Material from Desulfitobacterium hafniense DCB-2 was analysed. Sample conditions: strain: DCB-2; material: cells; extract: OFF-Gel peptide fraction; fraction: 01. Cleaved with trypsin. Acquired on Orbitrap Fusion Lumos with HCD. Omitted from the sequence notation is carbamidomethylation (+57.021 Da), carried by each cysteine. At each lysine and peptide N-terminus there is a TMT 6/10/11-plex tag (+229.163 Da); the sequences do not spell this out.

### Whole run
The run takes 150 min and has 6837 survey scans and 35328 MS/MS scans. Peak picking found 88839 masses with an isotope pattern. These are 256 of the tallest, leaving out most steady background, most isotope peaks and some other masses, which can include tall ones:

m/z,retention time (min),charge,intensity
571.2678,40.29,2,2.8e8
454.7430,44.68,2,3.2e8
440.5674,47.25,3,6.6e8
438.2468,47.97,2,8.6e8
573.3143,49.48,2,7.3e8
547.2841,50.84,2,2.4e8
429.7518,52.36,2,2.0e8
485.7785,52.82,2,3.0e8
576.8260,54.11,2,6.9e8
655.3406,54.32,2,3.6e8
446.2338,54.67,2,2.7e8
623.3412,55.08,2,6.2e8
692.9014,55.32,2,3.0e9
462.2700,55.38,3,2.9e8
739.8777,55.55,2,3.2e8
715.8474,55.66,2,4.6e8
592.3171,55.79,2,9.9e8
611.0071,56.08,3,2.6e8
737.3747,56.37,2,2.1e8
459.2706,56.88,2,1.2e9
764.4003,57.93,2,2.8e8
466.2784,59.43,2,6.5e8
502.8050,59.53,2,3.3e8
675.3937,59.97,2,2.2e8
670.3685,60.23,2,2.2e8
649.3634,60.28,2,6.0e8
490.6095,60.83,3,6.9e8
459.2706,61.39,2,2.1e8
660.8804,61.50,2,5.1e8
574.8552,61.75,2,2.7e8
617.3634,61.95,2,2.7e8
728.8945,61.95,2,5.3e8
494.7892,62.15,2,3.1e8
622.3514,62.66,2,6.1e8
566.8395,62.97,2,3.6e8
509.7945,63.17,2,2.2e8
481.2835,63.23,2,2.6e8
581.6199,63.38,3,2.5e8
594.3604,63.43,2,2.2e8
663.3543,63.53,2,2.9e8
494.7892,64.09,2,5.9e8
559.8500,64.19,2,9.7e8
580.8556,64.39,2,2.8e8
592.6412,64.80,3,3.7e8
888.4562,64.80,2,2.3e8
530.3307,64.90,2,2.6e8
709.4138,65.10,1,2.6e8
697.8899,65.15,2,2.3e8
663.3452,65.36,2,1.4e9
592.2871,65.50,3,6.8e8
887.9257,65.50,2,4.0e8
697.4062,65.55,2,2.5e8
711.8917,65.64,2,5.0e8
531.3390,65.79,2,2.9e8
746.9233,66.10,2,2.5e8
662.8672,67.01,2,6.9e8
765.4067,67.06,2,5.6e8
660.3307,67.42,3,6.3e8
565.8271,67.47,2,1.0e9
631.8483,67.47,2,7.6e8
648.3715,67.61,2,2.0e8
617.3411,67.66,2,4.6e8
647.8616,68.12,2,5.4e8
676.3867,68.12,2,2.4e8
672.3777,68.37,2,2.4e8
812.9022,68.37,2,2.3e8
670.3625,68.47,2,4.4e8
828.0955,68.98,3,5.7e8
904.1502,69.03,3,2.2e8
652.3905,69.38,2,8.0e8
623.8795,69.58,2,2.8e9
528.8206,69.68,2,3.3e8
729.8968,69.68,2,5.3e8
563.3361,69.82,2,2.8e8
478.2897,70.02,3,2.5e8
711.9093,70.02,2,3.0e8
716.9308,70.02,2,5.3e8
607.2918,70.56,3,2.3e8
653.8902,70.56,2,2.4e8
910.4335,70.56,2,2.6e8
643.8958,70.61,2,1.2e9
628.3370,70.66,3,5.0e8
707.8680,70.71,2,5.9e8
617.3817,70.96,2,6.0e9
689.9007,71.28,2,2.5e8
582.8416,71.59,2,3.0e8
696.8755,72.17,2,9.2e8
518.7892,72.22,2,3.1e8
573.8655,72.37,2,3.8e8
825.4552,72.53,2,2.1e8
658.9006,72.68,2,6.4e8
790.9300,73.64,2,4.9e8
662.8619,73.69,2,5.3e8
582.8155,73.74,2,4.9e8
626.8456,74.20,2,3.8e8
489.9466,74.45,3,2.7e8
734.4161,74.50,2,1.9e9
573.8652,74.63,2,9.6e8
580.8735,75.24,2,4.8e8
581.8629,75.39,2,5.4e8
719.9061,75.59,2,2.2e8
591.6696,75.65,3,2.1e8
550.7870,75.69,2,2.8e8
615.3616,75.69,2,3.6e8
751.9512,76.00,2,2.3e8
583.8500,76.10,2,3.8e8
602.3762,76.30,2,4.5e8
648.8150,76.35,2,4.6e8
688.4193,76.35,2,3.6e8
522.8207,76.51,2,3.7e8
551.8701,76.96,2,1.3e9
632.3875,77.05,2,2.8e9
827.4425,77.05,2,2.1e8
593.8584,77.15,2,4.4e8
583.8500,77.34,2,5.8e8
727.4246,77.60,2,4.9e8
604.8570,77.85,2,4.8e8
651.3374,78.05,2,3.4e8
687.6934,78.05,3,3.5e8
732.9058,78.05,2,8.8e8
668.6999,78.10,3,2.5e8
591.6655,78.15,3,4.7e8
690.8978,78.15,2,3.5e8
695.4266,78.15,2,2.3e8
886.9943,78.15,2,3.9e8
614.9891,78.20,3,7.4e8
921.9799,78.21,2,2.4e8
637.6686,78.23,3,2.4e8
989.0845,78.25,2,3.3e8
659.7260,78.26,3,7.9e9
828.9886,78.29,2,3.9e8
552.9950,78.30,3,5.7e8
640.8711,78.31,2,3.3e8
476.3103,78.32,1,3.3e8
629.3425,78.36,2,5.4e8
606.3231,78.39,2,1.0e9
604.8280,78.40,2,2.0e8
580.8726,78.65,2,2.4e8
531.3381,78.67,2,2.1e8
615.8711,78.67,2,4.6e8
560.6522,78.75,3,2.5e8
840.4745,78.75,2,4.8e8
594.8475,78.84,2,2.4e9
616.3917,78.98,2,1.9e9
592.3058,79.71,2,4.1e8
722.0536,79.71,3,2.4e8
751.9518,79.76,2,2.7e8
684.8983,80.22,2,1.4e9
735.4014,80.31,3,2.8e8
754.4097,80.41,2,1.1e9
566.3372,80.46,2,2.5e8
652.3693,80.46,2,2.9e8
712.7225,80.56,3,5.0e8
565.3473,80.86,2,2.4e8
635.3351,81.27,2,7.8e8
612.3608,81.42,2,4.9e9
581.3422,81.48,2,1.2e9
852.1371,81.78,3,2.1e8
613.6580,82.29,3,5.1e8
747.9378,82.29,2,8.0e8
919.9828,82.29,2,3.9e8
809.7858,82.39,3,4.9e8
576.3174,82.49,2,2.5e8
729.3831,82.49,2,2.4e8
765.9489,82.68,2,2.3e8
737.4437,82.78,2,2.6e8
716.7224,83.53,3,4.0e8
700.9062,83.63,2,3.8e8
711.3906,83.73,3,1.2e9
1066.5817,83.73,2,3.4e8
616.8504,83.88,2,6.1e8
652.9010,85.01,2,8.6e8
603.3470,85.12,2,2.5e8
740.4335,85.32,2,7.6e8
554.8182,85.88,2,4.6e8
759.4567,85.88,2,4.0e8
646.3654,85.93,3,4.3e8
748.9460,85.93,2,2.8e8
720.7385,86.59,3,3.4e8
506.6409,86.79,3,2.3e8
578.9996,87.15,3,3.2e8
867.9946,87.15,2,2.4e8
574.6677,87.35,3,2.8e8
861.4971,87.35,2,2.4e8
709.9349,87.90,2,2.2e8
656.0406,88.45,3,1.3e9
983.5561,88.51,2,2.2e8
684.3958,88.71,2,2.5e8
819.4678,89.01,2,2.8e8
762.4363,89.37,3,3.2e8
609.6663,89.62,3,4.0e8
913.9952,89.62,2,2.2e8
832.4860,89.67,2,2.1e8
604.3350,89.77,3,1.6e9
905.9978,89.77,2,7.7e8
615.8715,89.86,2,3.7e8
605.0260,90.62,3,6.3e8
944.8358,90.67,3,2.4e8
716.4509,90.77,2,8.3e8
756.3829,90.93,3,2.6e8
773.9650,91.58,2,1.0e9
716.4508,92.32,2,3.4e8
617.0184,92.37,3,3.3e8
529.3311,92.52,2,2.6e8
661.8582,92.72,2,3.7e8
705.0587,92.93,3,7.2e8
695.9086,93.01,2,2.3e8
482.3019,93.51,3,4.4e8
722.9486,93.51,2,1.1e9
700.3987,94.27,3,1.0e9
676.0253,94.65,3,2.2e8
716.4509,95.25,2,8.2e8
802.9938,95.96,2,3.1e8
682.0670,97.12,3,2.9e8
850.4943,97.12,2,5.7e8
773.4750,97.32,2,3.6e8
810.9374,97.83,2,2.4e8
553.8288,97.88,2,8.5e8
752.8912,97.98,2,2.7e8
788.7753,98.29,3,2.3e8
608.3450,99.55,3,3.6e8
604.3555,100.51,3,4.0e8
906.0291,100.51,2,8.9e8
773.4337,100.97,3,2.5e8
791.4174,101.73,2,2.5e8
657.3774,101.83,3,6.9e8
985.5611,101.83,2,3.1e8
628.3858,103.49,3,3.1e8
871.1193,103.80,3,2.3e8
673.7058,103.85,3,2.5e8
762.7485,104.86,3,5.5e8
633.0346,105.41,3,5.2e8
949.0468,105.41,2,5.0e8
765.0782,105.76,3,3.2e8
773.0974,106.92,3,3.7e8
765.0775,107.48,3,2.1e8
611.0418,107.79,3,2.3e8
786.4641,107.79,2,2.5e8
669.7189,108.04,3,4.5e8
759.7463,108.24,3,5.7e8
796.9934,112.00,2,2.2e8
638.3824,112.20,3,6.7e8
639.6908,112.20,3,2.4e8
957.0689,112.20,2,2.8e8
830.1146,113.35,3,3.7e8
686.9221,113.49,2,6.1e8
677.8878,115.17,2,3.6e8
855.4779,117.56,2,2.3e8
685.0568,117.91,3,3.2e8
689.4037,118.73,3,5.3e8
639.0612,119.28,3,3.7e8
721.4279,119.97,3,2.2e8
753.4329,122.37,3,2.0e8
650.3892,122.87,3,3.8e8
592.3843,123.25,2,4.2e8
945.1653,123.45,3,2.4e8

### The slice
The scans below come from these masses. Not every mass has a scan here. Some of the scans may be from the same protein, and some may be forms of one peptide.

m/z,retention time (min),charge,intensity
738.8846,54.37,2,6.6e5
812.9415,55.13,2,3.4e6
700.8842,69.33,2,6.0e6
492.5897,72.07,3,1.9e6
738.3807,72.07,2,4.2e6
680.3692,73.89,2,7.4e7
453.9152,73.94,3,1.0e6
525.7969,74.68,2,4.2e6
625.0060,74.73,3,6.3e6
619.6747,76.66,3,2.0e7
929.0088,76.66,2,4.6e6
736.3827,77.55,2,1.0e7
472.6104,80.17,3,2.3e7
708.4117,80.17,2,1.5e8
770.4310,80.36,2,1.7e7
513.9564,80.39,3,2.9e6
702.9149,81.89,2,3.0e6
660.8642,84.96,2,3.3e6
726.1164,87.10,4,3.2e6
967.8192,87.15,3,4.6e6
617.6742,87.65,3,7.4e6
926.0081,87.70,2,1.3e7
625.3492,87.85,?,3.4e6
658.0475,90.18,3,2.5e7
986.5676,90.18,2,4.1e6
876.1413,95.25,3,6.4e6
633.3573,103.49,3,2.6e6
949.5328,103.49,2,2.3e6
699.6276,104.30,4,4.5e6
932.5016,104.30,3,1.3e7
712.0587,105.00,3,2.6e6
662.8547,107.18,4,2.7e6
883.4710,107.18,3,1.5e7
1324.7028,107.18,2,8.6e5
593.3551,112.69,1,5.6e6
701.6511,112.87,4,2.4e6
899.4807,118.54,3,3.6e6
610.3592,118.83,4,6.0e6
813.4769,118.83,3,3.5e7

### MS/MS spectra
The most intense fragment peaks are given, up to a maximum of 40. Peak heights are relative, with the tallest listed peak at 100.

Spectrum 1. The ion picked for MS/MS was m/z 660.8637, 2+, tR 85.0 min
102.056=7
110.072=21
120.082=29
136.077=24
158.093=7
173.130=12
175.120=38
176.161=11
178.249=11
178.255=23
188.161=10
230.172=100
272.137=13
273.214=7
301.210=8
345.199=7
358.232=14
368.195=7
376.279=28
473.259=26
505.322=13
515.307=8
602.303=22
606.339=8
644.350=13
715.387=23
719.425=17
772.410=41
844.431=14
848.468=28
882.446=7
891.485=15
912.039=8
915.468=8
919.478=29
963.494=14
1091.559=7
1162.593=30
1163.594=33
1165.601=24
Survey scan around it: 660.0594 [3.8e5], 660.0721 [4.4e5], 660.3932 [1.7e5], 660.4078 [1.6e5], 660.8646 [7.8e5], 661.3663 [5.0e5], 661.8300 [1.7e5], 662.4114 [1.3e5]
Putative peptide: QDELGFLNR - high
Protein: ATPase (Dhaf_4501, B8FWK4)
Marked peaks:
  175.120 y1
  606.339 y5
  719.425 y6
  848.468 y7
  963.494 y8
  358.232 b1
  473.259 b2
  602.303 b3
  715.387 b4
  772.410 b5
  919.478 b6
  158.093 y1-NH3
  272.137 y2-NH3
  891.485 a6
  102.056 Imm-E
  120.082 Imm-F
  230.172 cleaved tag
Probably co-isolated: VEGEAEAIADAHEALAR, 3+, precursor 661.02. Ions: b3 515.307, b4 644.350, b6 844.431, y8 882.446, b7 915.468

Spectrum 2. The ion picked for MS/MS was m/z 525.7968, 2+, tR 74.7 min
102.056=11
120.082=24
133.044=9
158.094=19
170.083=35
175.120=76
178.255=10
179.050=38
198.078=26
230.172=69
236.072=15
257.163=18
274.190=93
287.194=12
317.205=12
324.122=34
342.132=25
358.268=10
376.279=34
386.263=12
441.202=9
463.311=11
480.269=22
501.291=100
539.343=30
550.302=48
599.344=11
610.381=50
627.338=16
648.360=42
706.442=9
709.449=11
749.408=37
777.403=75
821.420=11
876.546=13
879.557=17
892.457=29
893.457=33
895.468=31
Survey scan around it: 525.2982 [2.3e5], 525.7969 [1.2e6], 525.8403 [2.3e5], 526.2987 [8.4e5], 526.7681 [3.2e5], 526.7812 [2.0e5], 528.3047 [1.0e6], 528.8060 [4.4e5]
Putative peptide: GVDFEVR - high
Protein: ABC transporter related (Dhaf_1683, B8FPR5)
Marked peaks:
  175.120 y1
  274.190 y2
  550.302 y4
  287.194 b1
  386.263 b2
  501.291 b3
  648.360 b4
  777.403 b5
  158.094 y1-NH3
  257.163 y2-NH3
  358.268 a2
  749.408 a5
  102.056 Imm-E
  120.082 Imm-F
  230.172 cleaved tag

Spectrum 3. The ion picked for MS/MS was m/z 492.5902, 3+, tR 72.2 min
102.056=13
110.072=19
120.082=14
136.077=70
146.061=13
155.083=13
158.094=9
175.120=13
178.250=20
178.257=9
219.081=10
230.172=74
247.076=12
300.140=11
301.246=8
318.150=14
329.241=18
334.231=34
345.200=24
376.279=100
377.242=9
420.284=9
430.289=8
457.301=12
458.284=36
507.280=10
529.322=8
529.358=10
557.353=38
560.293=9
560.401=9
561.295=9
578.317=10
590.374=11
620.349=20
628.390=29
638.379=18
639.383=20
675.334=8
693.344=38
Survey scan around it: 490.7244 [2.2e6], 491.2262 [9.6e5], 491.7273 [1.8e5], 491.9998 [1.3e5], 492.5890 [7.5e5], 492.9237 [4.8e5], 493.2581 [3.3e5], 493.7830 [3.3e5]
Putative peptide: SW[+3.9949]ADYEDK - fairly high
Protein: CRISPR-associated protein TM1801 (Dhaf_2185, B8FSK8)
Marked peaks:
  376.279 y1
  620.349 y3
  507.280 b2
  578.317 b3
  693.344 b4
  675.334 b4-H2O
  102.056 Imm-E
  136.077 Imm-Y
  230.172 cleaved tag

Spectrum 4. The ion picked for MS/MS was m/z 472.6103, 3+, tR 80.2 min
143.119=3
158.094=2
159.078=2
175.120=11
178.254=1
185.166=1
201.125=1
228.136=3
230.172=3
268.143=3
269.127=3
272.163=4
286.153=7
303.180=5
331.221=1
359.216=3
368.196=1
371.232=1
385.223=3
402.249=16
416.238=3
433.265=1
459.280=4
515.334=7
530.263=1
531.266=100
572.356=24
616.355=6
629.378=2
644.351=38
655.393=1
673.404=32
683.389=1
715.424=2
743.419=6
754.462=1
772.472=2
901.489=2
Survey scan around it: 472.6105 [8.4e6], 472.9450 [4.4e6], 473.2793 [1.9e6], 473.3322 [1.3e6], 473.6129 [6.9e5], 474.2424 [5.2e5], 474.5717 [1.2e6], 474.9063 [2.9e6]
Putative peptide: EGDIVTGIVQR - high
Protein: Transcription termination/antitermination protein NusA (nusA, B8FR09)
Marked peaks:
  175.120 y1
  303.180 y2
  402.249 y3
  515.334 y4
  572.356 y5
  673.404 y6
  772.472 y7
  359.216 b1
  416.238 b2
  531.266 b3
  644.351 b4
  743.419 b5
  901.489 b7
  158.094 y1-NH3
  286.153 y2-NH3
  385.223 y3-NH3
  655.393 y6-H2O
  754.462 y7-H2O
  331.221 a1
  616.355 a4
  715.424 a5
  159.078 internal-TG
  201.125 internal-VT
  228.136 internal-VQ
  272.163 internal-TGI
  371.232 internal-IVTG
  230.172 cleaved tag

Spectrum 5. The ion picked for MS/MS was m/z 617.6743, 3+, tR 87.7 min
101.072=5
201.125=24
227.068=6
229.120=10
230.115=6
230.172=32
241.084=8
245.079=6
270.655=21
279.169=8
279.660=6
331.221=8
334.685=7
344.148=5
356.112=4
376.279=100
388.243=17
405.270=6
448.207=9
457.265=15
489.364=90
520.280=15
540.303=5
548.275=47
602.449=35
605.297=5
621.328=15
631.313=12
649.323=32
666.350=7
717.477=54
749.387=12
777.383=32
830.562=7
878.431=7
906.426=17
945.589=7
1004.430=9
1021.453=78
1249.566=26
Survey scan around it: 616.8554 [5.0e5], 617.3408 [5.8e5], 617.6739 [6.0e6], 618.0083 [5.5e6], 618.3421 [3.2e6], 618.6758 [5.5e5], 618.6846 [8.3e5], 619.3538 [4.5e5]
Putative peptide: TGCTQEDIDLLK - high
Protein: CRISPR-associated protein TM1801 (Dhaf_2185, B8FSK8)
Marked peaks:
  376.279 y1
  489.364 y2
  602.449 y3
  717.477 y4
  830.562 y5
  945.589 y6
  331.221 b1
  388.243 b2
  548.275 b3
  649.323 b4
  777.383 b5
  906.426 b6
  1021.453 b7
  1249.566 b9
  631.313 b4-H2O
  1004.430 b7-NH3
  520.280 a3
  621.328 a4
  749.387 a5
  878.431 a6
  201.125 internal-DI-CO
  227.068 internal-ED-H2O
  229.120 internal-DI
  230.115 internal-TQ
  245.079 internal-ED
  344.148 internal-DID
  101.072 Imm-Q
  230.172 cleaved tag

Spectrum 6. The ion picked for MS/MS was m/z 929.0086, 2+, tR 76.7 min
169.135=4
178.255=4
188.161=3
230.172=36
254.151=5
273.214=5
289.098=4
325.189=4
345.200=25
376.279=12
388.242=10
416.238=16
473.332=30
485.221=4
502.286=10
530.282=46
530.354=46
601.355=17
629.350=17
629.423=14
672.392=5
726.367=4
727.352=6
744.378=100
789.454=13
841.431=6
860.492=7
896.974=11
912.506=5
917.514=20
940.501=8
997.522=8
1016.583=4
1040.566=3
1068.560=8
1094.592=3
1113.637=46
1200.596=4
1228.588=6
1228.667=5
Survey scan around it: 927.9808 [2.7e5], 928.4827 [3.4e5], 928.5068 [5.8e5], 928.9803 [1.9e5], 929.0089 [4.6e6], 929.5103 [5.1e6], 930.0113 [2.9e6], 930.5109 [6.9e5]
Putative peptide: DANVDPVGACVGPK - high
Protein: Transcription termination/antitermination protein NusA (nusA, B8FR09)
Marked peaks:
  376.279 y1
  473.332 y2
  530.354 y3
  629.423 y4
  789.454 y5
  860.492 y6
  917.514 y7
  1016.583 y8
  1113.637 y9
  1228.667 y10
  345.200 b1
  416.238 b2
  530.282 b3
  629.350 b4
  744.378 b5
  841.431 b6
  940.501 b7
  997.522 b8
  1068.560 b9
  1228.588 b10
  726.367 b5-H2O
  727.352 b5-NH3
  388.242 a2
  502.286 a3
  601.355 a4
  912.506 a7
  1040.566 a9
  1200.596 a10
  254.151 internal-PVG
  289.098 internal-GAC
  325.189 internal-PVGA
  485.221 internal-PVGAC
  230.172 cleaved tag

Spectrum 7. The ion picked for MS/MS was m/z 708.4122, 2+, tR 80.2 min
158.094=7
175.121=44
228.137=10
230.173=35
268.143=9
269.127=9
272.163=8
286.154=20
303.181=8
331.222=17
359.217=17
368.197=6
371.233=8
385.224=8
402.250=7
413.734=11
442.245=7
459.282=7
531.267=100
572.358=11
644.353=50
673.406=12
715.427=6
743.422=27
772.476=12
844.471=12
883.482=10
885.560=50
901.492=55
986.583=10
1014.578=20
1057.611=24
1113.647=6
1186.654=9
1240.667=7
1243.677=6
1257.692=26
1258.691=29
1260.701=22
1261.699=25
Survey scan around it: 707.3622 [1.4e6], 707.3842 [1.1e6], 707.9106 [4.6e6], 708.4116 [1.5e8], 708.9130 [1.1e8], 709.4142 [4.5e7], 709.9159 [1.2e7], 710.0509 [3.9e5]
The same neutral mass as scan 4, in a different charge state and at about the same time. Recurring here: that scan's b5, b7, y1, y2, y3, y5, y6 and y7.
Putative peptide: EGDIVTGIVQR - high
Protein: Transcription termination/antitermination protein NusA (nusA, B8FR09)
Marked peaks:
  175.121 y1
  303.181 y2
  402.250 y3
  572.358 y5
  673.406 y6
  772.476 y7
  885.560 y8
  1057.611 y10
  359.217 b1
  531.267 b3
  644.353 b4
  743.422 b5
  844.471 b6
  901.492 b7
  1014.578 b8
  1113.647 b9
  158.094 y1-NH3
  286.154 y2-NH3
  385.224 y3-NH3
  883.482 b7-H2O
  331.222 a1
  715.427 a5
  986.583 a8
  228.137 internal-VQ
  272.163 internal-TGI
  371.233 internal-IVTG
  230.173 cleaved tag

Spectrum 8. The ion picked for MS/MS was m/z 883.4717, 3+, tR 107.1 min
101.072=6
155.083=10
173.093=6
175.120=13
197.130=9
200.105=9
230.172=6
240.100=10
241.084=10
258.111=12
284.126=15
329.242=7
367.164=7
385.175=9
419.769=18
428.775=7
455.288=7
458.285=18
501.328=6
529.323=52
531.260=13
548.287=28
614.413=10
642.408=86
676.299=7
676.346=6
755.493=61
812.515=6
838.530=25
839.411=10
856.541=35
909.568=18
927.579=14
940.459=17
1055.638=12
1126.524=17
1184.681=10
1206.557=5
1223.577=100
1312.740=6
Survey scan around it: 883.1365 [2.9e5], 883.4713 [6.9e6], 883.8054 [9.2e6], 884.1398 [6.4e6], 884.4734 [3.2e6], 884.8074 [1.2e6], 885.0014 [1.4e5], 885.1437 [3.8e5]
Putative peptide: VEAILTAQEQIPGETYQPFER - high
Protein: Transcription termination/antitermination protein NusA (nusA, B8FR09)
Marked peaks:
  175.120 y1
  548.287 y4
  676.346 y5
  839.411 y6
  940.459 y7
  1126.524 y9
  1223.577 y10
  329.242 b1
  458.285 b2
  529.323 b3
  642.408 b4
  755.493 b5
  856.541 b6
  927.579 b7
  1055.638 b8
  1184.681 b9
  1312.740 b10
  531.260 y4-NH3
  1206.557 y10-NH3
  838.530 b6-H2O
  909.568 b7-H2O
  501.328 a3
  614.413 a4
  155.083 internal-PG
  173.093 internal-TA
  200.105 internal-AQ
  240.100 internal-QE-H2O
  258.111 internal-QE
  284.126 internal-PGE
  385.175 internal-PGET
  676.299 internal-PGETYQ
  101.072 Imm-Q
  230.172 cleaved tag

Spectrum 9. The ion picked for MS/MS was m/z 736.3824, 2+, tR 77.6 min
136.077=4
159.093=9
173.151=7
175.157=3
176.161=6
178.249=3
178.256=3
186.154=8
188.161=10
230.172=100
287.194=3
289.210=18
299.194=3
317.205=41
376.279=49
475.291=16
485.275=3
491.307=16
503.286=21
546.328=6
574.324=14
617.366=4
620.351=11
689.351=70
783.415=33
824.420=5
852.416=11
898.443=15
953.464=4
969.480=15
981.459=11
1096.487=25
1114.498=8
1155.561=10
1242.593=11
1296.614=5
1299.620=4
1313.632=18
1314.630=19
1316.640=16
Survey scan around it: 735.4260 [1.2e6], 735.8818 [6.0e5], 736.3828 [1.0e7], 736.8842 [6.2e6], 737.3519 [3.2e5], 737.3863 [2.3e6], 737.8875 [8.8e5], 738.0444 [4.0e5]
Compared with scan 3, the neutral mass is about 4.00 Da lighter. The peaks in common include scan 3's y1 and y3. Moved by the same mass: that scan's b2 to 503.286, b3 to 574.324, b4 to 689.351.
Putative peptide: SWADYEDK - high
Protein: CRISPR-associated protein TM1801 (Dhaf_2185, B8FSK8)
Marked peaks:
  376.279 y1
  491.307 y2
  620.351 y3
  783.415 y4
  898.443 y5
  969.480 y6
  1155.561 y7
  317.205 b1
  503.286 b2
  574.324 b3
  689.351 b4
  852.416 b5
  981.459 b6
  1096.487 b7
  485.275 b2-H2O
  289.210 a1
  475.291 a2
  546.328 a3
  824.420 a5
  953.464 a6
  136.077 Imm-Y
  159.093 Imm-W
  230.172 cleaved tag

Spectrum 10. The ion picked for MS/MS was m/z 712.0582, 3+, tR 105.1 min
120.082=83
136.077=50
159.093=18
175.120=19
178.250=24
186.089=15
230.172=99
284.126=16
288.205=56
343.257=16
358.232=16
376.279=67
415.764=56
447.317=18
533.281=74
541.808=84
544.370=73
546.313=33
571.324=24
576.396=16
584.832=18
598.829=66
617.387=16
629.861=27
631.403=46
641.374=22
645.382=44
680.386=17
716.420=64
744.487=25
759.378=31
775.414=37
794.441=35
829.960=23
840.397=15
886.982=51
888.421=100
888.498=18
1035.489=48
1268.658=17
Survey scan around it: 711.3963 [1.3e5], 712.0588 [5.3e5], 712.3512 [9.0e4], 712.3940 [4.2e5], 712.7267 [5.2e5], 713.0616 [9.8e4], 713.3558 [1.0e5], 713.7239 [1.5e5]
Putative peptide: STDPEEFVANALSPAK - high
Protein: Transcription termination/antitermination protein NusA (nusA, B8FR09)
Marked peaks:
  376.279 y1
  447.317 y2
  544.370 y3
  631.403 y4
  744.487 y5
  533.281 b3
  759.378 b5
  888.421 b6
  1035.489 b7
  120.082 Imm-F
  230.172 cleaved tag

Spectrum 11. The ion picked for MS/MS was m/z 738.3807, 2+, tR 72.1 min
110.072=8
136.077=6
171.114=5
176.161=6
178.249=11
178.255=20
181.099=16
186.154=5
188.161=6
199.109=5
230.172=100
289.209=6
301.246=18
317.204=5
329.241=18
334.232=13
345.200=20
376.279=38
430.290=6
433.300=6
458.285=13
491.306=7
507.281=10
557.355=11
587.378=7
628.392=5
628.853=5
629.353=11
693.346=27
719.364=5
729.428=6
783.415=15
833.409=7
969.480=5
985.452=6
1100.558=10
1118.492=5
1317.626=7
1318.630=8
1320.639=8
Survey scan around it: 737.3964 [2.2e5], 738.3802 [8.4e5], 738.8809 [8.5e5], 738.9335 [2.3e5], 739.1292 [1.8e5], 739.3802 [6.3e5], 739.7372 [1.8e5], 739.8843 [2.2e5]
The same neutral mass as scan 3, in a different charge state and at about the same time. The peaks in common include scan 3's b2, b4 and y1.
Putative peptide: SW[+3.9949]ADYEDK - fairly high
Protein: CRISPR-associated protein TM1801 (Dhaf_2185, B8FSK8)
Marked peaks:
  376.279 y1
  491.306 y2
  783.415 y4
  969.480 y6
  317.204 b1
  507.281 b2
  693.346 b4
  985.452 b6
  289.209 a1
  136.077 Imm-Y
  230.172 cleaved tag

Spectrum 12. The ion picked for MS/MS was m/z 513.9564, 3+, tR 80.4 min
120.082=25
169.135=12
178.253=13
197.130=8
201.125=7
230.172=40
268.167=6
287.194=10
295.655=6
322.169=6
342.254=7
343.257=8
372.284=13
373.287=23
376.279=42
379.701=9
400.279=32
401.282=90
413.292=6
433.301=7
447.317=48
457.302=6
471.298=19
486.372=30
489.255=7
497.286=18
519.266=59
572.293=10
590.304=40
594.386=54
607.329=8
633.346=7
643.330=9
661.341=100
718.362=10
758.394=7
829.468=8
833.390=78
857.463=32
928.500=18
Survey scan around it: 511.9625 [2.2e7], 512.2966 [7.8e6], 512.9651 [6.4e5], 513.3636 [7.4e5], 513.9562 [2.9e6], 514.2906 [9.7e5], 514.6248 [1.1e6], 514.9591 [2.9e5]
Putative peptide: SSDAQDIFAK - high
Protein: Molybdenum ABC transporter, periplasmic molybdate-binding protein (Dhaf_4560, B8FWR3)
Marked peaks:
  376.279 y1
  447.317 y2
  594.386 y3
  519.266 b3
  590.304 b4
  718.362 b5
  833.390 b6
  572.293 b4-H2O
  120.082 Imm-F
  230.172 cleaved tag

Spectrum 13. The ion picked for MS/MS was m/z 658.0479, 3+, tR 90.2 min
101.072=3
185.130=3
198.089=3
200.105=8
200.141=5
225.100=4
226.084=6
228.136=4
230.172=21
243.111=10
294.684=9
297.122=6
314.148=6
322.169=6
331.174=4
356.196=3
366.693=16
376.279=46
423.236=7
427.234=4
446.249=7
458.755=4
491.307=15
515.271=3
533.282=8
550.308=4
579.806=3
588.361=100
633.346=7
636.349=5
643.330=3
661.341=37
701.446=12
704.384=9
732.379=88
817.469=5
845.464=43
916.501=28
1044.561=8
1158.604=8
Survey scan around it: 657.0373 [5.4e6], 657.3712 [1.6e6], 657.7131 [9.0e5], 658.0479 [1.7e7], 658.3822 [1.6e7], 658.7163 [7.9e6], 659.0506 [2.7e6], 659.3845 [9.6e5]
Putative peptide: SESQALAQNLIPDK - high
Protein: Transcription termination/antitermination protein NusA (nusA, B8FR09)
Marked peaks:
  376.279 y1
  491.307 y2
  588.361 y3
  294.684 y3²⁺
  701.446 y4
  446.249 b2
  533.282 b3
  661.341 b4
  732.379 b5
  845.464 b6
  916.501 b7
  1044.561 b8
  1158.604 b9
  515.271 b3-H2O
  643.330 b4-H2O
  633.346 a4
  704.384 a5
  817.469 a6
  185.130 internal-AL
  200.105 internal-QA
  200.141 internal-NL-CO
  228.136 internal-NL
  243.111 internal-QN
  314.148 internal-AQN
  356.196 internal-QNL
  427.234 internal-LAQN
  101.072 Imm-Q
  230.172 cleaved tag

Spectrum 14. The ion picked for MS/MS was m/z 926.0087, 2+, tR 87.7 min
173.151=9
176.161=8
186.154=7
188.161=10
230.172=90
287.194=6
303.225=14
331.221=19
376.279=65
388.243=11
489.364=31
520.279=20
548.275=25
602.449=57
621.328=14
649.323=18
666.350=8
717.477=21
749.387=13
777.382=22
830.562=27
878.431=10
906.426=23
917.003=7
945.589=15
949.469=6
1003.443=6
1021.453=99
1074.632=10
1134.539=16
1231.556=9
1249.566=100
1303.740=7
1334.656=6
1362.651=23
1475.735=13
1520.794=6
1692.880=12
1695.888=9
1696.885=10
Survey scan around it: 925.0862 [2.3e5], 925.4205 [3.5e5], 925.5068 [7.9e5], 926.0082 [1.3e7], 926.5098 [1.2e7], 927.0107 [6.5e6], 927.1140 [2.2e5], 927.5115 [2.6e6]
Same neutral mass as scan 5, in a different charge state and at about the same time. Recurring here: scan 5's b7, b9, y1, y2, y3, y4, y5 and y6.
Putative peptide: TGCTQEDIDLLK - high
Protein: CRISPR-associated protein TM1801 (Dhaf_2185, B8FSK8)
Marked peaks:
  376.279 y1
  489.364 y2
  602.449 y3
  717.477 y4
  830.562 y5
  945.589 y6
  1074.632 y7
  1303.740 y9
  1520.794 y11
  331.221 b1
  388.243 b2
  548.275 b3
  649.323 b4
  777.382 b5
  906.426 b6
  1021.453 b7
  1134.539 b8
  1249.566 b9
  1362.651 b10
  1475.735 b11
  1003.443 b7-H2O
  1231.556 b9-H2O
  303.225 a1
  520.279 a3
  621.328 a4
  749.387 a5
  878.431 a6
  1334.656 a10
  917.003 parent-H2O²⁺
  230.172 cleaved tag

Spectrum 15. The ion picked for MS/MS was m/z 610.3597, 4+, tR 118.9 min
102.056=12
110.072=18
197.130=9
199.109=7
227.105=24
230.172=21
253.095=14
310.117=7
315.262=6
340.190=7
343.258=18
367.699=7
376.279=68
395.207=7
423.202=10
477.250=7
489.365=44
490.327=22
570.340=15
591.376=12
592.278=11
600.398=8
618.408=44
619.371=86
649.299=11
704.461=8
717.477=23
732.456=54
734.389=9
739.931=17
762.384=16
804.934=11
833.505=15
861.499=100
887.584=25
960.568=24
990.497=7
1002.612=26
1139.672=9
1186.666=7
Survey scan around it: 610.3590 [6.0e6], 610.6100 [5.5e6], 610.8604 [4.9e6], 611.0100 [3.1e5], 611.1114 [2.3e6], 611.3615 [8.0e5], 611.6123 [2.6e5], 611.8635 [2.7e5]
Putative peptide: LFELEVPEIHDGLVEIK - high
Protein: Transcription termination/antitermination protein NusA (nusA, B8FR09)
Marked peaks:
  376.279 y1
  489.365 y2
  618.408 y3
  717.477 y4
  887.584 y6
  1002.612 y7
  1139.672 y8
  570.340 y8²⁺
  739.931 y11²⁺
  343.258 b1
  490.327 b2
  619.371 b3
  732.456 b4
  861.499 b5
  960.568 b6
  1186.666 b8
  804.934 b12²⁺
  600.398 y3-H2O
  315.262 a1
  591.376 a3
  704.461 a4
  833.505 a5
  197.130 internal-VP
  199.109 internal-PE-CO
  227.105 internal-PE
  253.095 internal-HD
  310.117 internal-HDG
  340.190 internal-PEI
  423.202 internal-IHDG
  477.250 internal-PEIH
  592.278 internal-PEIHD
  649.299 internal-PEIHDG
  102.056 Imm-E
  110.072 Imm-H
  230.172 cleaved tag

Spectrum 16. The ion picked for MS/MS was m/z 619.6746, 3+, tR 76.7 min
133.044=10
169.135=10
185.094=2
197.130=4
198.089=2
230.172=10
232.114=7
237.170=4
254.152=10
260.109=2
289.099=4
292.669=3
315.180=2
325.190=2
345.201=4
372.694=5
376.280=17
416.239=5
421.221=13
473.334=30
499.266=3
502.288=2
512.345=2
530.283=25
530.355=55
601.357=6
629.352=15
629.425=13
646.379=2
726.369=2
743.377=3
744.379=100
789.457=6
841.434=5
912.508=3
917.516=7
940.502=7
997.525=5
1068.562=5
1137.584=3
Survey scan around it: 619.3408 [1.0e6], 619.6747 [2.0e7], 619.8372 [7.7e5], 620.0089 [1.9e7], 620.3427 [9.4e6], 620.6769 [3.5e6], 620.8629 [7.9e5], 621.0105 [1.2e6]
Same neutral mass as scan 6, at another charge and at about the same time. Shared peaks include scan 6's b8, b9, y1, y2, y3, y4, y5 and y7.
Putative peptide: DANVDPVGACVGPK - high
Protein: Transcription termination/antitermination protein NusA (nusA, B8FR09)
Marked peaks:
  376.280 y1
  473.334 y2
  237.170 y2²⁺
  530.355 y3
  629.425 y4
  789.457 y5
  917.516 y7
  345.201 b1
  416.239 b2
  530.283 b3
  629.352 b4
  744.379 b5
  841.434 b6
  940.502 b7
  997.525 b8
  1068.562 b9
  512.345 y3-H2O
  726.369 b5-H2O
  502.288 a3
  601.357 a4
  912.508 a7
  169.135 internal-PV-CO
  197.130 internal-PV
  232.114 internal-CV-CO
  254.152 internal-PVG
  260.109 internal-CV
  289.099 internal-GAC
  325.190 internal-PVGA
  133.044 Imm-C(cam)
  230.172 cleaved tag

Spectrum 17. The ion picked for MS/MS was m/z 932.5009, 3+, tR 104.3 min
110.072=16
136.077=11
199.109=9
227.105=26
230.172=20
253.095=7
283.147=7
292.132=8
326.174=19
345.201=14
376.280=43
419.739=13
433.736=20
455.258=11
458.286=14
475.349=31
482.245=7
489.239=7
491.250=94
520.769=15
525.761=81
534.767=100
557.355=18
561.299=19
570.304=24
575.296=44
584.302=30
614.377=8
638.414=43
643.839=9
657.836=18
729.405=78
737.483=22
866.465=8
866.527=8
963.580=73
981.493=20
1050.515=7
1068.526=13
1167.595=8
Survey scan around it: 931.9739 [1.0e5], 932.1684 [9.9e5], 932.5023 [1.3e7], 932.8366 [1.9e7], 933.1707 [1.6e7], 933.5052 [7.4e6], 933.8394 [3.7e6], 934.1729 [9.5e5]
Putative peptide: DLVGDHDSVFYQNLPEVYVK - high
Protein: CRISPR-associated protein TM1801 (Dhaf_2185, B8FSK8)
Marked peaks:
  376.280 y1
  475.349 y2
  638.414 y3
  737.483 y4
  866.527 y5
  963.580 y6
  345.201 b1
  458.286 b2
  557.355 b3
  614.377 b4
  729.405 b5
  866.465 b6
  433.736 b6²⁺
  981.493 b7
  491.250 b7²⁺
  1068.526 b8
  534.767 b8²⁺
  1167.595 b9
  584.302 b9²⁺
  657.836 b10²⁺
  482.245 b7-H2O²⁺
  1050.515 b8-H2O
  525.761 b8-H2O²⁺
  575.296 b9-H2O²⁺
  199.109 internal-PE-CO
  227.105 internal-PE
  253.095 internal-DH
  292.132 internal-YQ
  326.174 internal-PEV
  489.239 internal-PEVY
  110.072 Imm-H
  136.077 Imm-Y
  230.172 cleaved tag

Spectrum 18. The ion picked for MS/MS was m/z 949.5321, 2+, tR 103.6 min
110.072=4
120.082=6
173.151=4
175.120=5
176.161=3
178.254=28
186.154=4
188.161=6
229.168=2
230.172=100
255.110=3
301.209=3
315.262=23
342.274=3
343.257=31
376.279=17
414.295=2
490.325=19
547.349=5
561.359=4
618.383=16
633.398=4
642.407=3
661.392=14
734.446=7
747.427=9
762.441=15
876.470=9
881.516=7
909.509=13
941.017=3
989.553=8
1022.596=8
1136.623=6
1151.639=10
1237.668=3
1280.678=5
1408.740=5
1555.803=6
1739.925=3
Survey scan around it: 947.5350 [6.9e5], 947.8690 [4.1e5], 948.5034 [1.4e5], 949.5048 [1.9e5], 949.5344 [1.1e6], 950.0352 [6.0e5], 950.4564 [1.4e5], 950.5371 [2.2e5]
Putative peptide: IFGNTFLEEGANK - high
Protein: CRISPR-associated protein TM1801 (Dhaf_2185, B8FSK8)
Marked peaks:
  376.279 y1
  561.359 y3
  618.383 y4
  747.427 y5
  876.470 y6
  989.553 y7
  1136.623 y8
  1237.668 y9
  1555.803 y12
  343.257 b1
  490.325 b2
  547.349 b3
  661.392 b4
  762.441 b5
  909.509 b6
  1022.596 b7
  1151.639 b8
  1280.678 b9
  1408.740 b11
  315.262 a1
  633.398 a4
  734.446 a5
  881.516 a6
  941.017 parent-NH3²⁺
  120.082 Imm-F
  230.172 cleaved tag

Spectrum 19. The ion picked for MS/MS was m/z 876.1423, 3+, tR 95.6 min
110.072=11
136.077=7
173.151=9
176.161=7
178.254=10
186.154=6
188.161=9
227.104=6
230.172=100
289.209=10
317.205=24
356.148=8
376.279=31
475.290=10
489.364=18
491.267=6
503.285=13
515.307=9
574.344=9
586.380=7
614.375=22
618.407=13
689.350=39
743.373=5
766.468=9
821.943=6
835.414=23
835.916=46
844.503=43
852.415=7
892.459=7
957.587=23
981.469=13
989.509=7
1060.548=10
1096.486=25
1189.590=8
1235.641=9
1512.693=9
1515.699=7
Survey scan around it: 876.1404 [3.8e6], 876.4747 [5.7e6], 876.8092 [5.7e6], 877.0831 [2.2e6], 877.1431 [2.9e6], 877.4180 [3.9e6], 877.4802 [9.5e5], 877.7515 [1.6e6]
Against scan 9, the neutral mass is about 1154.65 Da heavier. Recurring here: that scan's b1, b2, b4, b5, b7 and y1.
Putative peptide: SWADYEDKTDLPEELK - high
Protein: CRISPR-associated protein TM1801 (Dhaf_2185, B8FSK8)
Marked peaks:
  376.279 y1
  489.364 y2
  618.407 y3
  844.503 y5
  957.587 y6
  317.205 b1
  503.285 b2
  689.350 b4
  852.415 b5
  1096.486 b7
  835.414 b10²⁺
  289.209 a1
  475.290 a2
  227.104 internal-PE
  356.148 internal-PEE
  574.344 internal-DKT
  136.077 Imm-Y
  230.172 cleaved tag
  835.916 b10²⁺ M+1

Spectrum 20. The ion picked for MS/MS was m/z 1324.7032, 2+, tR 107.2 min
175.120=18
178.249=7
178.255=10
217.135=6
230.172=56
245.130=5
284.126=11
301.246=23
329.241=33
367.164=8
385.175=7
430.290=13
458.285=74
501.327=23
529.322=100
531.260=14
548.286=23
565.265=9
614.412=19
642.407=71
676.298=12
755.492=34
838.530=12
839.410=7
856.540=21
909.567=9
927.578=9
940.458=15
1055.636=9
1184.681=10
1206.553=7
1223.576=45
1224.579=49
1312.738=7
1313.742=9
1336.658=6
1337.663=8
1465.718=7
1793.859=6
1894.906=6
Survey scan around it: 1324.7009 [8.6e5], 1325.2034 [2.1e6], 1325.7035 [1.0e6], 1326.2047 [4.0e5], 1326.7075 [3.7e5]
The same neutral mass as scan 8, in a different charge state and at about the same time. Recurring here: scan 8's b8, b9, b10, y1, y4, y6, y7 and y10.
Putative peptide: VEAILTAQEQIPGETYQPFER - high
Protein: Transcription termination/antitermination protein NusA (nusA, B8FR09)
Marked peaks:
  175.120 y1
  548.286 y4
  839.410 y6
  940.458 y7
  1223.576 y10
  1336.658 y11
  329.241 b1
  458.285 b2
  529.322 b3
  642.407 b4
  755.492 b5
  856.540 b6
  927.578 b7
  1055.636 b8
  1184.681 b9
  1312.738 b10
  531.260 y4-NH3
  1206.553 y10-NH3
  838.530 b6-H2O
  909.567 b7-H2O
  301.246 a1
  430.290 a2
  501.327 a3
  614.412 a4
  217.135 internal-PF-CO
  245.130 internal-PF
  284.126 internal-PGE
  385.175 internal-PGET
  676.298 internal-PGETYQ
  230.172 cleaved tag
  1224.579 y10 M+1
  1313.742 b10 M+1
  1337.663 y11 M+1

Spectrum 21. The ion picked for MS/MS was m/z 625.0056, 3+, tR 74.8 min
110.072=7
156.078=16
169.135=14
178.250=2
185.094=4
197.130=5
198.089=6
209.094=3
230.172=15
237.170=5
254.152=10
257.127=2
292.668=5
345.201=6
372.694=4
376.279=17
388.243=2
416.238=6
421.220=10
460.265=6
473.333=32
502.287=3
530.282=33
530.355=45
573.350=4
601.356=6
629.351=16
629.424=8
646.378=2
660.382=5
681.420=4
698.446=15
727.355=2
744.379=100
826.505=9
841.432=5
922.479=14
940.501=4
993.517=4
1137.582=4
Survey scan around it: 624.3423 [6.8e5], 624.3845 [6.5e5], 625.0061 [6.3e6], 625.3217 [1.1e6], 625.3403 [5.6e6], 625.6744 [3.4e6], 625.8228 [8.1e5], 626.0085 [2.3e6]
Putative peptide: DSNVDPVGACVGPK - medium
Protein: a variant or close relative of Transcription termination/antitermination protein NusA (nusA, B8FR09), if the peptide is right
Marked peaks:
  376.279 y1
  473.333 y2
  237.170 y2²⁺
  530.355 y3
  629.424 y4
  345.201 b1
  254.152 internal-PVG
  230.172 cleaved tag

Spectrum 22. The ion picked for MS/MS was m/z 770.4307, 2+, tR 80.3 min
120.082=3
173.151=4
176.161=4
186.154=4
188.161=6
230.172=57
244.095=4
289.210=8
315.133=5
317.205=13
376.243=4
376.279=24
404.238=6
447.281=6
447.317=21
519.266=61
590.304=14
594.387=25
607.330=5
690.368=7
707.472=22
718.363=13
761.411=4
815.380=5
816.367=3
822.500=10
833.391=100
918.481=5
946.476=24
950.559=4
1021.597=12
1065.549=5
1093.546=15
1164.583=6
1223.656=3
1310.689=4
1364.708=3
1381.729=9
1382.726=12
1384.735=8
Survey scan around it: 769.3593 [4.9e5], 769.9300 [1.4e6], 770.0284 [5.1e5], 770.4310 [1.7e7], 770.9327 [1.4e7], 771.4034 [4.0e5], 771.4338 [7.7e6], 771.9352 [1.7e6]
The same neutral mass as scan 12, at another charge and at about the same time. Shared peaks include that scan's b3, b4, b5, b6, y1, y2 and y3.
Putative peptide: SSDAQDIFAK - high
Protein: Molybdenum ABC transporter, periplasmic molybdate-binding protein (Dhaf_4560, B8FWR3)
Marked peaks:
  376.279 y1
  447.317 y2
  594.387 y3
  707.472 y4
  822.500 y5
  950.559 y6
  1021.597 y7
  1223.656 y9
  317.205 b1
  404.238 b2
  519.266 b3
  590.304 b4
  718.363 b5
  833.391 b6
  946.476 b7
  1093.546 b8
  1164.583 b9
  815.380 b6-H2O
  816.367 b6-NH3
  289.210 a1
  376.243 a2
  690.368 a5
  918.481 a7
  1065.549 a8
  244.095 internal-QD
  315.133 internal-DAQ
  120.082 Imm-F
  230.172 cleaved tag

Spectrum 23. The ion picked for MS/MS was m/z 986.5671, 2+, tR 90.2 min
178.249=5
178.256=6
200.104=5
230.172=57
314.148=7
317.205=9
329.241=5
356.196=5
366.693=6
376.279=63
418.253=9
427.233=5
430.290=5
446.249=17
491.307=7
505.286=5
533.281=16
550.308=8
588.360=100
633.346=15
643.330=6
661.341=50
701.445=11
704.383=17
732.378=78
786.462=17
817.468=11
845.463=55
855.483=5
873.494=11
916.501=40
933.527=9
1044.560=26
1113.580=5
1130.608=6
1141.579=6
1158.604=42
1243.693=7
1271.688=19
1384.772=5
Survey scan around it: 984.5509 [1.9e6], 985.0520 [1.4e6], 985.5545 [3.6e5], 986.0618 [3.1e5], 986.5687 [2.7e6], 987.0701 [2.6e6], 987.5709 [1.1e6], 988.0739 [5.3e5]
Same neutral mass as scan 13, at another charge and at about the same time. The peaks in common include that scan's b6, b7, b8, b9, y1, y2, y3 and y4.
Putative peptide: SESQALAQNLIPDK - high
Protein: Transcription termination/antitermination protein NusA (nusA, B8FR09)
Marked peaks:
  376.279 y1
  491.307 y2
  588.360 y3
  701.445 y4
  317.205 b1
  446.249 b2
  533.281 b3
  661.341 b4
  732.378 b5
  845.463 b6
  916.501 b7
  1044.560 b8
  1158.604 b9
  1271.688 b10
  1384.772 b11
  643.330 b4-H2O
  1141.579 b9-NH3
  418.253 a2
  505.286 a3
  633.346 a4
  704.383 a5
  817.468 a6
  1130.608 a9
  1243.693 a10
  200.104 internal-QA
  314.148 internal-AQN
  356.196 internal-QNL
  427.233 internal-LAQN
  230.172 cleaved tag

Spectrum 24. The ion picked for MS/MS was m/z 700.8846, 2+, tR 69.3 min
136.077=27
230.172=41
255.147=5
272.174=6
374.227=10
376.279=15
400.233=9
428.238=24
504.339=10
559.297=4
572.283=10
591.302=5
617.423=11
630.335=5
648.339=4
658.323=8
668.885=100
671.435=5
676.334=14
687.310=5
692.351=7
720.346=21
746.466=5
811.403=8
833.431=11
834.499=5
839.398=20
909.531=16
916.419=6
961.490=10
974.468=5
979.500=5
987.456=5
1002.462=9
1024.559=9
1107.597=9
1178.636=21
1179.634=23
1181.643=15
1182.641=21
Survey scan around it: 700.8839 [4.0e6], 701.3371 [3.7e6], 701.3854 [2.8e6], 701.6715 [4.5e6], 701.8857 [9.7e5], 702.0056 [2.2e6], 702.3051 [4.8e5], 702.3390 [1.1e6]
Putative peptide: M[+15.9949]DYELQK - high
Protein: Amino acid permease-associated region (Dhaf_2592, B8FVB0)
Marked peaks:
  376.279 y1
  504.339 y2
  617.423 y3
  746.466 y4
  909.531 y5
  1024.559 y6
  428.238 b2-CH4SO
  591.302 b3-CH4SO
  720.346 b4-CH4SO
  833.431 b5-CH4SO
  961.490 b6-CH4SO
  668.885 parent-CH4SO²⁺
  136.077 Imm-Y
  230.172 cleaved tag
Probably co-isolated: QCGTYYLATQDGDQPR, 3+, precursor 701.34. Ions: y2 272.174, y3 400.233, y5 572.283, b4 676.334, y6 687.310, b5 839.398, y8 916.419, y9 987.456, b6 1002.462

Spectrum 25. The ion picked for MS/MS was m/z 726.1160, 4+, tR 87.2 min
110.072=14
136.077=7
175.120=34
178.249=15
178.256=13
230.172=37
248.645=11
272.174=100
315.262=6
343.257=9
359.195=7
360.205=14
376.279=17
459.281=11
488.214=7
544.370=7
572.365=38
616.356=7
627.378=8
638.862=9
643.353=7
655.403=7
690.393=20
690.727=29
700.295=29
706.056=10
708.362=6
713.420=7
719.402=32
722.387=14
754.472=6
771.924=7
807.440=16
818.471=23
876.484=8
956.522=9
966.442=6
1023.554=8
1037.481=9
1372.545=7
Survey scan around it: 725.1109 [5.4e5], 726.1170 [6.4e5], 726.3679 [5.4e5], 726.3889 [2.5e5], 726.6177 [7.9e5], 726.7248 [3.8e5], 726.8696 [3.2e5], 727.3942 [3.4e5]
Putative peptide: ATGLM[+15.9949]VIEVVNSNANGDPDRESDPR - fairly high
Protein: CRISPR-associated protein TM1801 (Dhaf_2185, B8FSK8)
Marked peaks:
  175.120 y1
  272.174 y2
  459.281 b3
  572.365 b4
  719.402 b5
  818.471 b6
  655.403 b5-CH4SO
  754.472 b6-CH4SO
  544.370 a4
  488.214 internal-DRES
  700.295 internal-PDRESD
  230.172 cleaved tag

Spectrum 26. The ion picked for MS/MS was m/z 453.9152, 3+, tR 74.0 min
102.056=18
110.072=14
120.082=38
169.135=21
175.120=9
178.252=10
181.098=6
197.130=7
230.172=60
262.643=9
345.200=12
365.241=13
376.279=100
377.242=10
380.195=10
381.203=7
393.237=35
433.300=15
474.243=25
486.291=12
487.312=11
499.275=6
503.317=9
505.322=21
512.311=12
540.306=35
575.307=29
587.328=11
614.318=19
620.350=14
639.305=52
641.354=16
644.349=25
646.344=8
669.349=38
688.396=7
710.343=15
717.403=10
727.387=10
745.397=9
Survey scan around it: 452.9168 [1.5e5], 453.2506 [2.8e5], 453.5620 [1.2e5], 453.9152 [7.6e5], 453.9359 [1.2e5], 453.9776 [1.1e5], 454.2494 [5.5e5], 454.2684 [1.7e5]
Putative peptide: YFEADEK - high
Protein: Transcription termination/antitermination protein NusA (nusA, B8FR09)
Marked peaks:
  376.279 y1
  505.322 y2
  620.350 y3
  393.237 b1
  540.306 b2
  669.349 b3
  487.312 y2-H2O
  365.241 a1
  512.311 a2
  641.354 a3
  102.056 Imm-E
  120.082 Imm-F
  230.172 cleaved tag

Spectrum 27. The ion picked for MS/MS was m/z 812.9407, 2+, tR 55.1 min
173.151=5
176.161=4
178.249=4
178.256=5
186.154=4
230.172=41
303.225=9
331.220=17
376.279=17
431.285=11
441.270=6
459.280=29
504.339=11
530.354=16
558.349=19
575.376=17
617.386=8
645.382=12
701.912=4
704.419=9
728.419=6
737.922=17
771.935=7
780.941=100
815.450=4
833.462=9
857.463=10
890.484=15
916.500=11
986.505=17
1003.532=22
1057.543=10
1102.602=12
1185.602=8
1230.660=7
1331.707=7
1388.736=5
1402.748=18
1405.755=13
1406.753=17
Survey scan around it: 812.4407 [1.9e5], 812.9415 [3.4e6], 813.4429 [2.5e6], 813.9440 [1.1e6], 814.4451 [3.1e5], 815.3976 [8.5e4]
Putative peptide: TQVSM[+15.9949]EEAQK - high
Protein: Transcription termination/antitermination protein NusA (nusA, B8FR09)
Marked peaks:
  376.279 y1
  504.339 y2
  575.376 y3
  704.419 y4
  833.462 y5
  331.220 b1
  459.280 b2
  558.349 b3
  645.382 b4
  815.450 y5-H2O
  916.500 y6-CH4SO
  1003.532 y7-CH4SO
  1102.602 y8-CH4SO
  1230.660 y9-CH4SO
  441.270 b2-H2O
  728.419 b5-CH4SO
  857.463 b6-CH4SO
  986.505 b7-CH4SO
  1057.543 b8-CH4SO
  1185.602 b9-CH4SO
  303.225 a1
  431.285 a2
  530.354 a3
  617.386 a4
  780.941 parent-CH4SO²⁺
  230.172 cleaved tag

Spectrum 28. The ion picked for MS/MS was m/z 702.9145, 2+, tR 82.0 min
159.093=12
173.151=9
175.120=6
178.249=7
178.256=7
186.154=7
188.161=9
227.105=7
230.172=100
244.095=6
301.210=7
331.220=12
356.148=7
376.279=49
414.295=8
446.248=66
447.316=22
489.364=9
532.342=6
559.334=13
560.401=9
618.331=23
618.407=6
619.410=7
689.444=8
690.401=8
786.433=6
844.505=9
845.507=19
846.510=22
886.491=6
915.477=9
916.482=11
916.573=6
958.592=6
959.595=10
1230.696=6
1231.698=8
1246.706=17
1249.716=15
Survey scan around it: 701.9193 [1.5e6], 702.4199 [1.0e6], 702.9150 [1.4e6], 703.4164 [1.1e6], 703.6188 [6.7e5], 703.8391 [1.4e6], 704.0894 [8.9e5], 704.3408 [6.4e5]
Putative peptide: TDLPEELK at M+2 - fairly high
Protein: CRISPR-associated protein TM1801 (Dhaf_2185, B8FSK8)
Marked peaks:
  376.279 y1
  489.364 y2
  618.407 y3
  844.505 y5
  331.220 b1
  446.248 b2
  559.334 b3
  356.148 internal-PEE
  230.172 cleaved tag
  619.410 y3 M+1
  845.507 y5 M+1
  846.510 y5 M+2

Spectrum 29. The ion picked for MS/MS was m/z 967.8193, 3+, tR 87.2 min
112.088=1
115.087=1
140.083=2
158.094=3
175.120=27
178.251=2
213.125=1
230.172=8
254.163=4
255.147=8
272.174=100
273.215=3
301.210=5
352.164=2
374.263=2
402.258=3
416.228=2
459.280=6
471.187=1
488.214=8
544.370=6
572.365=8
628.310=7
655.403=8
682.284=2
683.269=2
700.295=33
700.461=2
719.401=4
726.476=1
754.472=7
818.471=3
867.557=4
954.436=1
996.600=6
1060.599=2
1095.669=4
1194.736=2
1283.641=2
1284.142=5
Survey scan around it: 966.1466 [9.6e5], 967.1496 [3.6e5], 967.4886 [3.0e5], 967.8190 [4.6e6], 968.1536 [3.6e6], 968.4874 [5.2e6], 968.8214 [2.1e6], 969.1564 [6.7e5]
The same neutral mass as scan 25, in a different charge state and at about the same time. Recurring here: that scan's b3, b4, b5, b6, y1 and y2.
Putative peptide: ATGLM[+15.9949]VIEVVNSNANGDPDRESDPR - fairly high
Protein: CRISPR-associated protein TM1801 (Dhaf_2185, B8FSK8)
Marked peaks:
  175.120 y1
  272.174 y2
  301.210 b1
  402.258 b2
  459.280 b3
  572.365 b4
  719.401 b5
  818.471 b6
  1060.599 b8
  158.094 y1-NH3
  254.163 y2-H2O
  255.147 y2-NH3
  954.436 y8-NH3
  655.403 b5-CH4SO
  754.472 b6-CH4SO
  867.557 b7-CH4SO
  996.600 b8-CH4SO
  1095.669 b9-CH4SO
  1194.736 b10-CH4SO
  273.215 a1
  374.263 a2
  544.370 a4
  488.214 internal-DRES
  700.295 internal-PDRESD
  112.088 Imm-R-NH3
  230.172 cleaved tag

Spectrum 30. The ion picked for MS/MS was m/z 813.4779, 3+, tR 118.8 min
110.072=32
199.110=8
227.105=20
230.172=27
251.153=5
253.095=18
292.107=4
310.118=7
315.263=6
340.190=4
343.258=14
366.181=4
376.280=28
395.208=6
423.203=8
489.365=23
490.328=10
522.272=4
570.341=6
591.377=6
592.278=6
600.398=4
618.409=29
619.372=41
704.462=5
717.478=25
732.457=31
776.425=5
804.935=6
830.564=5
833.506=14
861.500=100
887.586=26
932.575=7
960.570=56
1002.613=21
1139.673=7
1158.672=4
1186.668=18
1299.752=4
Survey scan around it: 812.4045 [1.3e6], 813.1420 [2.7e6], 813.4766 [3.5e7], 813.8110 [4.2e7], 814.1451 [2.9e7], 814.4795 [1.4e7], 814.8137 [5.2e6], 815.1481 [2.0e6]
The same neutral mass as scan 15, at another charge and at about the same time. Recurring here: that scan's y1, y2, y3, y4, y6, y7, y8 and y8²⁺.
Putative peptide: LFELEVPEIHDGLVEIK - high
Protein: Transcription termination/antitermination protein NusA (nusA, B8FR09)
Marked peaks:
  376.280 y1
  489.365 y2
  618.409 y3
  717.478 y4
  830.564 y5
  887.586 y6
  1002.613 y7
  1139.673 y8
  570.341 y8²⁺
  343.258 b1
  490.328 b2
  619.372 b3
  732.457 b4
  861.500 b5
  960.570 b6
  1186.668 b8
  1299.752 b9
  776.425 b11²⁺
  804.935 b12²⁺
  600.398 y3-H2O
  315.263 a1
  591.377 a3
  704.462 a4
  833.506 a5
  932.575 a6
  1158.672 a8
  199.110 internal-PE-CO
  227.105 internal-PE
  251.153 internal-IH
  253.095 internal-HD
  310.118 internal-HDG
  340.190 internal-PEI
  366.181 internal-IHD
  423.203 internal-IHDG
  592.278 internal-PEIHD
  110.072 Imm-H
  230.172 cleaved tag

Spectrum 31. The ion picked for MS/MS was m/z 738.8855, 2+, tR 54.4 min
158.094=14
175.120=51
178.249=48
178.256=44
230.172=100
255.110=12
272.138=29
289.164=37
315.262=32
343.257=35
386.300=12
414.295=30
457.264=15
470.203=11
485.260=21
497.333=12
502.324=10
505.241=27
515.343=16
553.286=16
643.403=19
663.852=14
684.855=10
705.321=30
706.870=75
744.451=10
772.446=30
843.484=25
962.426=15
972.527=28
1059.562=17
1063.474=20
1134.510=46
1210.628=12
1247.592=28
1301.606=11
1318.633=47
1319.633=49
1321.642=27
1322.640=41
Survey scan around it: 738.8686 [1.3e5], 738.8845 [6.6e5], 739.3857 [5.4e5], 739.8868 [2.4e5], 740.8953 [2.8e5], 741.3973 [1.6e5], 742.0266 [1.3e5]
Putative peptide: LATQEAESENR - high
Protein: ATPase (Dhaf_4501, B8FWK4)
Marked peaks:
  175.120 y1
  289.164 y2
  505.241 y4
  705.321 y6
  962.426 y8
  1063.474 y9
  1134.510 y10
  343.257 b1
  414.295 b2
  515.343 b3
  643.403 b4
  772.446 b5
  843.484 b6
  972.527 b7
  1059.562 b8
  158.094 y1-NH3
  272.138 y2-NH3
  497.333 b3-H2O
  315.262 a1
  386.300 a2
  744.451 a5
  230.172 cleaved tag

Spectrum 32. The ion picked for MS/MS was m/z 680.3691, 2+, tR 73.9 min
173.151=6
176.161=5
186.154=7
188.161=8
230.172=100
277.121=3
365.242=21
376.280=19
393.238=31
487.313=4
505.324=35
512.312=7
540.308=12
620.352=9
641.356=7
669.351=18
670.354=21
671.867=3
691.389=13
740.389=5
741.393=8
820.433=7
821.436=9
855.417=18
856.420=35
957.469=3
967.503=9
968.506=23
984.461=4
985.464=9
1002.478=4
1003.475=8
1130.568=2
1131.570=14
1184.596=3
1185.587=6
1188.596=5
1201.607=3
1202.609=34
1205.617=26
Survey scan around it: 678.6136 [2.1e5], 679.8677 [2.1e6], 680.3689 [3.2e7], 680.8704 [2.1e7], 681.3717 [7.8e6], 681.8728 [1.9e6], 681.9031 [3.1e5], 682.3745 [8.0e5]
Same neutral mass as scan 26, at another charge and at about the same time. Shared peaks include that scan's b1, b2, b3, y1, y2 and y3.
Putative peptide: YFEADEK - high
Protein: Transcription termination/antitermination protein NusA (nusA, B8FR09)
Marked peaks:
  376.280 y1
  505.324 y2
  620.352 y3
  691.389 y4
  820.433 y5
  967.503 y6
  393.238 b1
  540.308 b2
  669.351 b3
  740.389 b4
  855.417 b5
  984.461 b6
  487.313 y2-H2O
  365.242 a1
  512.312 a2
  641.356 a3
  230.172 cleaved tag

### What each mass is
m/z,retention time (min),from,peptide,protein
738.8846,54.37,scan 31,LATQEAESENR,ATPase (B8FWK4)
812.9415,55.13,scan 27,TQVSM[+15.9949]EEAQK,nusA
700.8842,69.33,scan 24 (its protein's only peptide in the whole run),M[+15.9949]DYELQK,Amino acid permease-associated region (B8FVB0) (rests on one peptide)
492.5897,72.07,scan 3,SW[+3.9949]ADYEDK,CRISPR-associated protein TM1801 (B8FSK8)
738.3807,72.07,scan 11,SW[+3.9949]ADYEDK,CRISPR-associated protein TM1801 (B8FSK8)
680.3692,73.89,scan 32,YFEADEK,nusA
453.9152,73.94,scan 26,YFEADEK,nusA
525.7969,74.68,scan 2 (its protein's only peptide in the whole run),GVDFEVR,ABC transporter related (B8FPR5) (rests on one peptide)
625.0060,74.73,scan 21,DSNVDPVGACVGPK (uncertain),"a variant or close relative of nusA, if the peptide is right"
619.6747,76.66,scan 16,DANVDPVGACVGPK,nusA
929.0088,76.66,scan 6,DANVDPVGACVGPK,nusA
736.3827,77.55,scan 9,SWADYEDK,CRISPR-associated protein TM1801 (B8FSK8)
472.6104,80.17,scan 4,EGDIVTGIVQR,nusA
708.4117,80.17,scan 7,EGDIVTGIVQR,nusA
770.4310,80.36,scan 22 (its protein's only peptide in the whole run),SSDAQDIFAK,"Molybdenum ABC transporter, periplasmic molybdate-binding protein (B8FWR3) (rests on one peptide)"
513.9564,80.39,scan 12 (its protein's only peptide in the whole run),SSDAQDIFAK,"Molybdenum ABC transporter, periplasmic molybdate-binding protein (B8FWR3) (rests on one peptide)"
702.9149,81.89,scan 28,TDLPEELK at M+2,CRISPR-associated protein TM1801 (B8FSK8)
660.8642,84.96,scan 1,QDELGFLNR,ATPase (B8FWK4)
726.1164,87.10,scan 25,ATGLM[+15.9949]VIEVVNSNANGDPDRESDPR,CRISPR-associated protein TM1801 (B8FSK8)
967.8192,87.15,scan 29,ATGLM[+15.9949]VIEVVNSNANGDPDRESDPR,CRISPR-associated protein TM1801 (B8FSK8)
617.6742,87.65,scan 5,TGCTQEDIDLLK,CRISPR-associated protein TM1801 (B8FSK8)
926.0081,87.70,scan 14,TGCTQEDIDLLK,CRISPR-associated protein TM1801 (B8FSK8)
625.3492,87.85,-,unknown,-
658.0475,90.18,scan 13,SESQALAQNLIPDK,nusA
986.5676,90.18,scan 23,SESQALAQNLIPDK,nusA
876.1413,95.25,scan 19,SWADYEDKTDLPEELK,CRISPR-associated protein TM1801 (B8FSK8)
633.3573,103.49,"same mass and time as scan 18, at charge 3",IFGNTFLEEGANK,CRISPR-associated protein TM1801 (B8FSK8)
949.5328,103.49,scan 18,IFGNTFLEEGANK,CRISPR-associated protein TM1801 (B8FSK8)
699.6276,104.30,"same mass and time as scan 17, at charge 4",DLVGDHDSVFYQNLPEVYVK,CRISPR-associated protein TM1801 (B8FSK8)
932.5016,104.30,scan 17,DLVGDHDSVFYQNLPEVYVK,CRISPR-associated protein TM1801 (B8FSK8)
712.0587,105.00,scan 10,STDPEEFVANALSPAK,nusA
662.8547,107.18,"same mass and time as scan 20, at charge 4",VEAILTAQEQIPGETYQPFER,nusA
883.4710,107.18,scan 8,VEAILTAQEQIPGETYQPFER,nusA
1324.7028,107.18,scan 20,VEAILTAQEQIPGETYQPFER,nusA
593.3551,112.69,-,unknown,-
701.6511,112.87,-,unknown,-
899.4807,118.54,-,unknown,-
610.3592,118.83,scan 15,LFELEVPEIHDGLVEIK,nusA
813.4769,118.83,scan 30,LFELEVPEIHDGLVEIK,nusA

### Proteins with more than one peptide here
- Scans 1 and 31: 2 peptides of ATPase (Dhaf_4501, B8FWK4). These scans cover residues 8-16 and 53-63 of its 462 residues.
- Scans 3, 5, 9, 11, 14, 17, 18, 19, 25, 28 and 29: 7 peptides of CRISPR-associated protein TM1801 (Dhaf_2185, B8FSK8). These scans cover residues 8-32, 52-71, 119-131, 198-209 and 267-282 of its 294 residues.
- Scans 4, 6, 7, 8, 10, 13, 15, 16, 20, 23, 26, 27, 30 and 32: 8 peptides of Transcription termination/antitermination protein NusA (nusA, B8FR09). These scans cover residues 73-82, 134-144, 157-177, 207-223, 241-254, 276-291, 339-352 and 473-479 of its 493 residues. Scan 21 may belong here too.